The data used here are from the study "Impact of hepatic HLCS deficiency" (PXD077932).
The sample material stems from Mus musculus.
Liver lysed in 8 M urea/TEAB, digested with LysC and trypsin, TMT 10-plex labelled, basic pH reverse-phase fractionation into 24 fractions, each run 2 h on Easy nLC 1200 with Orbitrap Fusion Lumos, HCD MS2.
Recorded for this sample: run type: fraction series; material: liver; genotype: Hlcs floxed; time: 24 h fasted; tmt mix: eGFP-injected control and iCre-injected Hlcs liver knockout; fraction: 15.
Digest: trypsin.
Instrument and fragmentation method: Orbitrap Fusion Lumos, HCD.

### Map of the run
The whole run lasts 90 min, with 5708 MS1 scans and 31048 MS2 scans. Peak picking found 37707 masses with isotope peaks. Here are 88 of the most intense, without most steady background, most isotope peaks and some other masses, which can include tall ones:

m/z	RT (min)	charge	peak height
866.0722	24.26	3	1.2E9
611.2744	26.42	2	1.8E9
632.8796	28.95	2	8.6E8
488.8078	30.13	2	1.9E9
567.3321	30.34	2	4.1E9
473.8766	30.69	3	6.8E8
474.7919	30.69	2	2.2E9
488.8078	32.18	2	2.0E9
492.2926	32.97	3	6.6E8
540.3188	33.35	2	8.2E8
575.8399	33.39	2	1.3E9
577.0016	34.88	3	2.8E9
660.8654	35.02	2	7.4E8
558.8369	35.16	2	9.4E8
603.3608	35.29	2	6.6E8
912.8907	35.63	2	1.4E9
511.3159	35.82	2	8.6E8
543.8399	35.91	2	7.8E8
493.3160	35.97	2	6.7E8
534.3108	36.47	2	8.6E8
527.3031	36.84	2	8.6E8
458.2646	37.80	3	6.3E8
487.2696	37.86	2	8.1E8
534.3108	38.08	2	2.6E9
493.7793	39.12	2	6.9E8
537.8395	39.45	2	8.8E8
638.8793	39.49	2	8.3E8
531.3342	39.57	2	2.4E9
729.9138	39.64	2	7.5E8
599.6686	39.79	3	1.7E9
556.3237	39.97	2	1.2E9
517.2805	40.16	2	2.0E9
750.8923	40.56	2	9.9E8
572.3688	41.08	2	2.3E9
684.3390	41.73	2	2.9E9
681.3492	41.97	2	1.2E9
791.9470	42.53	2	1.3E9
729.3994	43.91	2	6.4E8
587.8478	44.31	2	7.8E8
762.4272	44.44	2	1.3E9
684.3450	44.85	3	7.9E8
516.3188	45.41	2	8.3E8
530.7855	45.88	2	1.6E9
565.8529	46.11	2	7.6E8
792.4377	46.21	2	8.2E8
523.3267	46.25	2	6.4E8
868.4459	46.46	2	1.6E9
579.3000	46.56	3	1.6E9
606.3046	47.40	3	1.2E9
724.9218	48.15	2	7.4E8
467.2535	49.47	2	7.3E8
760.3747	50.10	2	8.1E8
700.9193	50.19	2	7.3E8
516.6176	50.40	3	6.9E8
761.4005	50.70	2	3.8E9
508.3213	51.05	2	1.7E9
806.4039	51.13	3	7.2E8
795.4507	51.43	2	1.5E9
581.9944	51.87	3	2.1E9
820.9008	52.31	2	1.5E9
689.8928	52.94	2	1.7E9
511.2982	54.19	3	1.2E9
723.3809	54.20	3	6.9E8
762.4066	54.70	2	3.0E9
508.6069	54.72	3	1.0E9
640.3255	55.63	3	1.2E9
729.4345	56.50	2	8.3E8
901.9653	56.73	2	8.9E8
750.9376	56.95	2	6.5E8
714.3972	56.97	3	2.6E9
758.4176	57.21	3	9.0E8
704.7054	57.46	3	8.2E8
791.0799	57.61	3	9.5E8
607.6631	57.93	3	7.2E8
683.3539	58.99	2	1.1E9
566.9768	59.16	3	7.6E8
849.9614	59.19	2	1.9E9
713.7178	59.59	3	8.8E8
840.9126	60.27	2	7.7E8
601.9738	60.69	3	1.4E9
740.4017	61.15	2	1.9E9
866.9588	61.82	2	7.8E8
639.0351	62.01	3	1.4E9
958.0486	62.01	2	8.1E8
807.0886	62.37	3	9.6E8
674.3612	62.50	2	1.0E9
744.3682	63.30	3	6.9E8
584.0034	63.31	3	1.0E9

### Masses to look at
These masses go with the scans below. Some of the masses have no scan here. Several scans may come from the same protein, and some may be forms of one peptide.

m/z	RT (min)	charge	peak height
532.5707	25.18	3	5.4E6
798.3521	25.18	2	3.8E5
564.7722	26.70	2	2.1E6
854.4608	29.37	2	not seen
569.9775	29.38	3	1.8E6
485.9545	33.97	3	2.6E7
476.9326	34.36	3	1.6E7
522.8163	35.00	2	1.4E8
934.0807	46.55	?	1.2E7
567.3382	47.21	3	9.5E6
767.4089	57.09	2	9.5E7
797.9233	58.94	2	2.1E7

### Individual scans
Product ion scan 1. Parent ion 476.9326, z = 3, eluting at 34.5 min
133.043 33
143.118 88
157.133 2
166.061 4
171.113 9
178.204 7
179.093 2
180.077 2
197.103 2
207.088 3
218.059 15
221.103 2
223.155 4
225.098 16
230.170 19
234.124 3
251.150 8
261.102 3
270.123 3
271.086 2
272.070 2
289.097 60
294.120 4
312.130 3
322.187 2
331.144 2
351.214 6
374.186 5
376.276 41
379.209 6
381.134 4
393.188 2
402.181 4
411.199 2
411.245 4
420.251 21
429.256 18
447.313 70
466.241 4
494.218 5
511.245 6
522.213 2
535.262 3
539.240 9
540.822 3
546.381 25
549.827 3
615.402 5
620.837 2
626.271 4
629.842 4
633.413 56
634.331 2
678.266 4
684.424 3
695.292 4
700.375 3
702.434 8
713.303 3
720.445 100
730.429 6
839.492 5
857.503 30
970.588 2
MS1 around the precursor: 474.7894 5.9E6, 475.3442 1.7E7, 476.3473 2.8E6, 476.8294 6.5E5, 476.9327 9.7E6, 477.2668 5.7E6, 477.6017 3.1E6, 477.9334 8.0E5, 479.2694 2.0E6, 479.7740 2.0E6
ID: GLC(+57.02)GAIHSSVAK(+229.16), 0.99
Source protein: ATP synthase F(1) complex subunit gamma, mitochondrial (Atp5f1c, Q91VR2)
Fragment matches:
133.043	Imm-C(cam)
143.118	a2
171.113	b2
197.103	int. HS-CO
207.088	int. HS-H2O
218.059	int. C(+57.02)G
223.155	int. IH-CO
225.098	int. HS
230.170	whole tag
251.150	int. IH
289.097	int. C(+57.02)GA
294.120	int. HSS-H2O
312.130	int. HSS
322.187	int. AIH
331.144	b3
376.276	y1
379.209	int. GAIH
402.181	int. LC(+57.02)GA
411.199	int. HSSV
420.251	y6-H2O 2+
429.256	y6 2+
447.313	y2
540.822	y9-H2O 2+
546.381	y3
549.827	y9 2+
615.402	y4-H2O
620.837	y10-H2O 2+
629.842	y10 2+
633.413	y4
702.434	y5-H2O
720.445	y5
839.492	y6-H2O
857.503	y6
970.588	y7

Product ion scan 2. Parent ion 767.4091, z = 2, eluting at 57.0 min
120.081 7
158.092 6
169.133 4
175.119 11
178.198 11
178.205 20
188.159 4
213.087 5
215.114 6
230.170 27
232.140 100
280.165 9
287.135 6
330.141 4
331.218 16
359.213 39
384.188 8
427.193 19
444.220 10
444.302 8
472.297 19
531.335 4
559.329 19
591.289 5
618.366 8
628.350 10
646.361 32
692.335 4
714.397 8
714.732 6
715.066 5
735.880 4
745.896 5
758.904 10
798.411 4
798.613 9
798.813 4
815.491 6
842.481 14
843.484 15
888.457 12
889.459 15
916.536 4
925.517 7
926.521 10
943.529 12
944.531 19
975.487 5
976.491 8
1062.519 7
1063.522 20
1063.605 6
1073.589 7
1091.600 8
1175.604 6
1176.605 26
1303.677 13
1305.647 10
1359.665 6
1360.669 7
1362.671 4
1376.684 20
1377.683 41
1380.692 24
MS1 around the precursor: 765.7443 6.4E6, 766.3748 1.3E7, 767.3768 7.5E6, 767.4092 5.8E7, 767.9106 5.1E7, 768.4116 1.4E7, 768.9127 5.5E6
ID: (+229.16)-ELSSPVTFPDGR, 0.99
Source protein: Cytochrome P450 4A14 (Cyp4a14, O35728) (or a close relative)
Fragment matches:
120.081	Imm-F
158.092	y1-NH3
175.119	y1
213.087	int. PD
215.114	y2-NH3
230.170	whole tag
232.140	y2
330.141	y3-NH3
331.218	a1
359.213	b1
427.193	y4-NH3
444.220	y4
444.302	a2
472.297	b2
531.335	a3
559.329	b3
591.289	y5
618.366	a4
628.350	b4-H2O
646.361	b4
692.335	y6
842.481	b6
843.484	b6 isotope
888.457	y8
925.517	b7-H2O
943.529	b7
975.487	y9
1062.519	y10
1175.604	y11

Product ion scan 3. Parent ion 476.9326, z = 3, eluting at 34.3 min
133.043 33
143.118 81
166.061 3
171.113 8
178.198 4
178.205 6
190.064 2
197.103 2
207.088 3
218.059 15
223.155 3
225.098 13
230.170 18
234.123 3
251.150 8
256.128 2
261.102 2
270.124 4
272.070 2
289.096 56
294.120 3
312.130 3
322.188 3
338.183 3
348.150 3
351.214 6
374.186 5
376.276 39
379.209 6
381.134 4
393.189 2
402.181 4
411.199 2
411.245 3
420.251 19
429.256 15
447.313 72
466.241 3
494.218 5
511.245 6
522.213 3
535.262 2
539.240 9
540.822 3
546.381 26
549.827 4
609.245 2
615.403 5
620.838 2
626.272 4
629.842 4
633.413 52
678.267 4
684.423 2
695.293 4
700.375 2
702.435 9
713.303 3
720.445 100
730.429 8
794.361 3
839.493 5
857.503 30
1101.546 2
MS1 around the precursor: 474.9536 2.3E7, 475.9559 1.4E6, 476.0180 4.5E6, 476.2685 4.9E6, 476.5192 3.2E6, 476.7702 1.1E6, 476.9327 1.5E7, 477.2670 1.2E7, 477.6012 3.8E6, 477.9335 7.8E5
Same precursor as scan 1 and at about the same time. The peaks in common include scan 1's y2, y3, y4, y5, y6, y6 2+, y9 2+ and y10 2+.
ID: GLC(+57.02)GAIHSSVAK(+229.16), 0.99
Source protein: ATP synthase F(1) complex subunit gamma, mitochondrial (Atp5f1c, Q91VR2)
Fragment matches:
133.043	Imm-C(cam)
143.118	a2
171.113	b2
190.064	int. C(+57.02)G-CO
197.103	int. HS-CO
207.088	int. HS-H2O
218.059	int. C(+57.02)G
223.155	int. IH-CO
225.098	int. HS
230.170	whole tag
251.150	int. IH
289.096	int. C(+57.02)GA
294.120	int. HSS-H2O
312.130	int. HSS
322.188	int. AIH
338.183	int. IHS
376.276	y1
379.209	int. GAIH
402.181	int. LC(+57.02)GA
411.199	int. HSSV
420.251	y6-H2O 2+
429.256	y6 2+
447.313	y2
540.822	y9-H2O 2+
546.381	y3
549.827	y9 2+
615.403	y4-H2O
620.838	y10-H2O 2+
629.842	y10 2+
633.413	y4
702.435	y5-H2O
720.445	y5
839.493	y6-H2O
857.503	y6

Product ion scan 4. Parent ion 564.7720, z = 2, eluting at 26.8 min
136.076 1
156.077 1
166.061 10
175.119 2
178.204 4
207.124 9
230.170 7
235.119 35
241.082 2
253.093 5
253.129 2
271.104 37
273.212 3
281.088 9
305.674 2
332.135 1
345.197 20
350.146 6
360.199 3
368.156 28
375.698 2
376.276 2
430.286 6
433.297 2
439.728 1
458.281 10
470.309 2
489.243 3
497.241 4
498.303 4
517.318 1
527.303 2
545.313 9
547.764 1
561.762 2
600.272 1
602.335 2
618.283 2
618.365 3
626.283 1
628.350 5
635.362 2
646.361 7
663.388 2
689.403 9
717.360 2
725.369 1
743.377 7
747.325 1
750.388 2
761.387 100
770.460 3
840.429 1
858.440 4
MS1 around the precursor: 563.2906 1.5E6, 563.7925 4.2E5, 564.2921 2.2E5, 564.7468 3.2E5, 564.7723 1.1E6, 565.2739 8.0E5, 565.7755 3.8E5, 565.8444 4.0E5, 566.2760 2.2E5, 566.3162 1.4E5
ID: (+229.16)-DISTDPHD, 0.99
Source protein: Transmembrane protein 141 (Tmem141, A2AJB2)
Fragment matches:
207.124	int. PH-CO
230.170	whole tag
235.119	int. PH
253.093	y2-H2O
271.104	y2
345.197	b1
350.146	y3-H2O
368.156	y3
430.286	a2
458.281	b2
489.243	b7-H2O 2+
517.318	a3
527.303	b3-H2O
545.313	b3
618.365	a4
628.350	b4-H2O
646.361	b4
743.377	b5-H2O
761.387	b5
840.429	b6-H2O
858.440	b6

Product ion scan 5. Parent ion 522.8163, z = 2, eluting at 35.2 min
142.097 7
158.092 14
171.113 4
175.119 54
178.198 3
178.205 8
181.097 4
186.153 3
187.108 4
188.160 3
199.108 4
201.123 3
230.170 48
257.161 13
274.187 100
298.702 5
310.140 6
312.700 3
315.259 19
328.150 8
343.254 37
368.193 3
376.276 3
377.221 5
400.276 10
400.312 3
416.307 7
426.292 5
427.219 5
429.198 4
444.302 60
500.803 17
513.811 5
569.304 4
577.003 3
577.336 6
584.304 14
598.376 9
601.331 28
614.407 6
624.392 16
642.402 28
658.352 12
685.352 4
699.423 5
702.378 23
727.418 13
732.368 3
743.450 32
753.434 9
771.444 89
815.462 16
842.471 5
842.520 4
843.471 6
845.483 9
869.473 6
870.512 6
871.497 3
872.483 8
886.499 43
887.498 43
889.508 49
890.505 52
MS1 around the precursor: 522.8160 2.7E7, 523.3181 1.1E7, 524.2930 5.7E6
ID: (+229.16)-LTPTEVR, 0.98
Source protein: Proteasome subunit alpha type-2 (Psma2, P49722)
Fragment matches:
158.092	y1-NH3
171.113	int. TP-CO
175.119	y1
181.097	int. TP-H2O
199.108	int. TP
230.170	whole tag
257.161	y2-NH3
274.187	y2
310.140	int. PTE-H2O
315.259	a1
328.150	int. PTE
343.254	b1
416.307	a2
426.292	b2-H2O
427.219	int. PTEV
429.198	int. TPTE
444.302	b2
513.811	precursor-H2O 2+
584.304	y5-NH3
601.331	y5
614.407	a4
624.392	b4-H2O
642.402	b4
685.352	y6-NH3
702.378	y6
743.450	a5
753.434	b5-H2O
771.444	b5
842.520	a6
870.512	b6

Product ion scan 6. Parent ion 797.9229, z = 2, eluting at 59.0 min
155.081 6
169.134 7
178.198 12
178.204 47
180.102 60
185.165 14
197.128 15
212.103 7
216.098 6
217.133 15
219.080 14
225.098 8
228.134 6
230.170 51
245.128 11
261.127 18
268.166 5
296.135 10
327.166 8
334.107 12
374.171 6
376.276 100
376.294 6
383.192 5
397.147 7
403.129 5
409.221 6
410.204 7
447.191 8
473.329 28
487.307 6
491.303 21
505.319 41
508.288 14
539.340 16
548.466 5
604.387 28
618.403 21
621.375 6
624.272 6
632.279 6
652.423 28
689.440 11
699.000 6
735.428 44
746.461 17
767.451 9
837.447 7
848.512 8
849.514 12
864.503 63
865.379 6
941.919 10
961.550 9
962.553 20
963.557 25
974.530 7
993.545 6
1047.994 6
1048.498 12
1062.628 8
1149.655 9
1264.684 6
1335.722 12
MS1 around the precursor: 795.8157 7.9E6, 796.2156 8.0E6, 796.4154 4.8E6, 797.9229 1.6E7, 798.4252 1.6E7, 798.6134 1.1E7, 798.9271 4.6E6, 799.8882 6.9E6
ID: IM(+15.99)ADSVNIMLDK(+229.16), 0.99
Source protein: Cytochrome P450 4A14 (Cyp4a14, O35728)
Fragment matches:
197.128	b2-CH4SO
230.170	whole tag
261.127	b2
268.166	b3-CH4SO
334.107	int. M(+15.99)AD
376.276	y1
383.192	b4-CH4SO
447.191	b4
491.303	y2
604.387	y3
735.428	y4
848.512	y5
962.553	y6

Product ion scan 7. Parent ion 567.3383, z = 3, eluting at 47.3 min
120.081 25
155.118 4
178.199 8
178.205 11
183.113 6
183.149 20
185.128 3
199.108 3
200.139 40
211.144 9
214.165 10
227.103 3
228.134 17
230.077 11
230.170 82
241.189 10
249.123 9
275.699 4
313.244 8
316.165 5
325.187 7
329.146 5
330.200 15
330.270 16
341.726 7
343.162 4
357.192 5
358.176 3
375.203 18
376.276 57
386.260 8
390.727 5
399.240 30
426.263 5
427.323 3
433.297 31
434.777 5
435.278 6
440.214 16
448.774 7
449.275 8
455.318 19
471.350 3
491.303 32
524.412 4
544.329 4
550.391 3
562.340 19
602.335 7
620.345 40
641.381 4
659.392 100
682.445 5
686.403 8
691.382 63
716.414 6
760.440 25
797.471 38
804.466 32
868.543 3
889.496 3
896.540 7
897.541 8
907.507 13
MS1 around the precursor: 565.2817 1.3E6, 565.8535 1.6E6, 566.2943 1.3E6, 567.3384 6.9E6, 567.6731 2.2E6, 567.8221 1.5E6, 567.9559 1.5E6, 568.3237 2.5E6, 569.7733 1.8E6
ID: K(+229.16)PINDVLAEDK(+229.16), 0.98
Source protein: Small ribosomal subunit protein mS22 (Mrps22, Q9CXW2)
Fragment matches:
230.170	whole tag
275.699	b3-H2O 2+
325.187	int. PIN
329.146	int. NDV
330.270	a1
341.726	b4 2+
343.162	int. IND
376.276	y1
390.727	b5-NH3 2+
399.240	b5 2+
427.323	a2
440.214	int. PIND
448.774	b6 2+
455.318	b2
491.303	y2
550.391	b3-H2O
602.335	y3-H2O
620.345	y3
682.445	b4
691.382	y4
797.471	b5
804.466	y5
868.543	a6
896.540	b6

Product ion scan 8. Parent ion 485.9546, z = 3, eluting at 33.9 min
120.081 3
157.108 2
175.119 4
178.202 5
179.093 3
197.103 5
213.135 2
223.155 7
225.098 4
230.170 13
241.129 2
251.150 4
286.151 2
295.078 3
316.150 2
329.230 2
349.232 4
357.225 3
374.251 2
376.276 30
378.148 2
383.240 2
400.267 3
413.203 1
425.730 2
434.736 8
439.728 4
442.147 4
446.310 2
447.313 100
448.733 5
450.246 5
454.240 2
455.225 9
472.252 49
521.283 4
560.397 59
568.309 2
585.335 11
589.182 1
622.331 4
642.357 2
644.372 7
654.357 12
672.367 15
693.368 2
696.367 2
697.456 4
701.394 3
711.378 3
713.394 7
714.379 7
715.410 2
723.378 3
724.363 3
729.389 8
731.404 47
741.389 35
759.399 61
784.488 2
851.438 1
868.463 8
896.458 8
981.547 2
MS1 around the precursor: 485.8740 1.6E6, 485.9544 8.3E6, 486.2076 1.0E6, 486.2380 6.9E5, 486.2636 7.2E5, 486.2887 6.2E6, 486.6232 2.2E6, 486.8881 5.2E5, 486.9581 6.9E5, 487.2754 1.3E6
ID: RTVDLSSHLAK(+229.16), 0.99
Source protein: Dolichyl-diphosphooligosaccharide--protein glycosyltransferase subunit 1 (Rpn1, Q91YQ5)
Fragment matches:
197.103	int. SH-CO
223.155	int. HL-CO
225.098	int. SH
230.170	whole tag
241.129	b2-NH3
251.150	int. HL
316.150	int. TVD
329.230	a3
349.232	y4 2+
357.225	b3
376.276	y1
439.728	b8-H2O 2+
447.313	y2
448.733	b8 2+
454.240	b4-H2O
455.225	b4-NH3
472.252	b4
560.397	y3
568.309	b5-NH3
585.335	b5
644.372	a6
654.357	b6-H2O
672.367	b6
697.456	y4
731.404	a7
741.389	b7-H2O
759.399	b7
784.488	y5
868.463	a8
896.458	b8

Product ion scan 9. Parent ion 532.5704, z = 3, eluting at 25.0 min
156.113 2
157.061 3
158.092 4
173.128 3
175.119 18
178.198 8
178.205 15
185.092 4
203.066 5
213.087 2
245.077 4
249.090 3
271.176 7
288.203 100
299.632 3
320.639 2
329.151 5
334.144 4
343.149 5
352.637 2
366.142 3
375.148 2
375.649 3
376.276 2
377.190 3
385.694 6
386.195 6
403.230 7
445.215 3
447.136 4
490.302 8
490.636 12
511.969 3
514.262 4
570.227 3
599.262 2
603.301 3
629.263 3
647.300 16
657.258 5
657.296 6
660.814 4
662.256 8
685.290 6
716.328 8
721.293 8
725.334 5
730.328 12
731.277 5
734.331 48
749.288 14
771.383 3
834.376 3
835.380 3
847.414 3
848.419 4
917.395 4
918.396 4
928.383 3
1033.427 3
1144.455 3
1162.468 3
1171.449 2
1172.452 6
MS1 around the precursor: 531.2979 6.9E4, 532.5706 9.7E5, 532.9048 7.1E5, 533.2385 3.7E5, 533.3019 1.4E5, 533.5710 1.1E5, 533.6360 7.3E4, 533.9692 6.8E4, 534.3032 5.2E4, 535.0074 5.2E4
ID: M(+15.99)EDRNSLSDEDLR, 0.99
Source protein: Cytochrome P450 4A14 (Cyp4a14, O35728)
Fragment matches:
158.092	y1-NH3
175.119	y1
203.066	int. SD
213.087	b2-CH4SO
245.077	int. ED
249.090	a2
271.176	y2-NH3
288.203	y2
366.142	b6-H2O 2+
375.148	b6 2+
403.230	y3
447.136	int. SDED
514.262	y4-H2O
647.300	y5
662.256	b5
685.290	b6-CH4SO
716.328	y6-H2O
721.293	a6
731.277	b6-H2O
734.331	y6
749.288	b6
847.414	y7

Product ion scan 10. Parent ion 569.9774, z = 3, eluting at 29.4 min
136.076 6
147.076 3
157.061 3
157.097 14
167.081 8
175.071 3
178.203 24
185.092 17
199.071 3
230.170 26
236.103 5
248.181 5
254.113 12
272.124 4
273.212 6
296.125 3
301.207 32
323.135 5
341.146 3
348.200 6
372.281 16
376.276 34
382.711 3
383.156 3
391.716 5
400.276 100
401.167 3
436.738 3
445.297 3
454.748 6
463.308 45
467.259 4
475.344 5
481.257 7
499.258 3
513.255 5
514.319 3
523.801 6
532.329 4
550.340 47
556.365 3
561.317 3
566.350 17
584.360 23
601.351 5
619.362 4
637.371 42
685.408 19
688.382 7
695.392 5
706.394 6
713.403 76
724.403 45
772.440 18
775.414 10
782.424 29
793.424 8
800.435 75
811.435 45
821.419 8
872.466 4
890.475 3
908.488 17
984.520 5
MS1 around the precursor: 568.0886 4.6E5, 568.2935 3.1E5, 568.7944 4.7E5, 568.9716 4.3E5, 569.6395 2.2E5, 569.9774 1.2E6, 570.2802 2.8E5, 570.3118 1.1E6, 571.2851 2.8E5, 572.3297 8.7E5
ID: (+229.16)-AVPSESPSSSSSK(+229.16), 0.99
Source protein: General transcription factor IIE subunit 2 (Gtf2e2, Q9D902)
Fragment matches:
147.076	int. SS-CO
157.061	int. SS-H2O
157.097	int. PS-CO
167.081	int. PS-H2O
175.071	int. SS
185.092	int. PS
230.170	whole tag
254.113	int. SPS-H2O
272.124	int. SPS
273.212	a1
301.207	b1
372.281	a2
376.276	y1
400.276	b2
401.167	int. PSES
445.297	y2-H2O
454.748	y7 2+
463.308	y2
532.329	y3-H2O
550.340	y3
556.365	a4
566.350	b4-H2O
584.360	b4
619.362	y4-H2O
637.371	y4
685.408	a5
695.392	b5-H2O
706.394	y5-H2O
713.403	b5
724.403	y5
772.440	a6
782.424	b6-H2O
793.424	y6-H2O
800.435	b6
811.435	y6
890.475	y7-H2O
908.488	y7
984.520	b8

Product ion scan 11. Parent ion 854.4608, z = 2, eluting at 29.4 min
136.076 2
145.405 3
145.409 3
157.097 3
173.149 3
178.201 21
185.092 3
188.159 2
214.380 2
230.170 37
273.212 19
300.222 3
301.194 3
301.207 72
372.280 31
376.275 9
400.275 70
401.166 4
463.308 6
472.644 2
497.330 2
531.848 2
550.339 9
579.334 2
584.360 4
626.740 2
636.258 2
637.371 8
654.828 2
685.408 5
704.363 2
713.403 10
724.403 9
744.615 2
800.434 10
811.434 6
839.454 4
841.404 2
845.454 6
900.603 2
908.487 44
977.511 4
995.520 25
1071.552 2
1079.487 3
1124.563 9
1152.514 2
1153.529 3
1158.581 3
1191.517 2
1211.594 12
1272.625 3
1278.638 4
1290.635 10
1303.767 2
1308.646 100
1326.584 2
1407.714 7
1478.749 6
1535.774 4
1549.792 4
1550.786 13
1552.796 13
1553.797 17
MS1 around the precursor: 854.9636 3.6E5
Same neutral mass as scan 10, in a different charge state and at about the same time. Recurring here: scan 10's b6, y1, y2, y3, y4, y5, y6 and y7.
ID: (+229.16)-AVPSESPSSSSSK(+229.16), 0.99
Source protein: General transcription factor IIE subunit 2 (Gtf2e2, Q9D902)
Fragment matches:
157.097	int. PS-CO
185.092	int. PS
230.170	whole tag
273.212	a1
301.207	b1
372.280	a2
376.275	y1
400.275	b2
401.166	int. PSES
463.308	y2
497.330	b3
550.339	y3
584.360	b4
637.371	y4
654.828	y11 2+
685.408	a5
704.363	y12 2+
713.403	b5
724.403	y5
800.434	b6
811.434	y6
845.454	precursor-H2O 2+
908.487	y7
977.511	y8-H2O
995.520	y8
1071.552	b9
1124.563	y9
1158.581	b10
1211.594	y10
1290.635	y11-H2O
1308.646	y11
1407.714	y12

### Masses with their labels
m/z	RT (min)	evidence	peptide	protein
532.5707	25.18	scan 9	M(+15.99)EDRNSLSDEDLR	Cyp4a14
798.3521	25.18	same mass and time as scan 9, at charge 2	M(+15.99)EDRNSLSDEDLR	Cyp4a14
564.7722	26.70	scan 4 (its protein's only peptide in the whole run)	(+229.16)-DISTDPHD	Tmem141 (rests on one peptide)
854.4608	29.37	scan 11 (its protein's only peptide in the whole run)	(+229.16)-AVPSESPSSSSSK(+229.16)	Gtf2e2 (rests on one peptide)
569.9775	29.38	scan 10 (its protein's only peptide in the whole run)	(+229.16)-AVPSESPSSSSSK(+229.16)	Gtf2e2 (rests on one peptide)
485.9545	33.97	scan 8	RTVDLSSHLAK(+229.16)	Rpn1
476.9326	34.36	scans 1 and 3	GLC(+57.02)GAIHSSVAK(+229.16)	Atp5f1c
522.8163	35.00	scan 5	(+229.16)-LTPTEVR	Psma2
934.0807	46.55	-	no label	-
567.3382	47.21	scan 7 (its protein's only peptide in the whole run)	K(+229.16)PINDVLAEDK(+229.16)	Mrps22 (rests on one peptide)
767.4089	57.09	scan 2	(+229.16)-ELSSPVTFPDGR	Cyp4a14 (or a close relative)
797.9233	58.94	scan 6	IM(+15.99)ADSVNIMLDK(+229.16)	Cyp4a14

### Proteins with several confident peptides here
- Scans 2, 6 and 9: 3 peptides of Cytochrome P450 4A14 (Cyp4a14, O35728). These scans cover residues 158-169, 297-309 and 389-400 of its 507 residues. 1 of the peptides could also come from a close relative.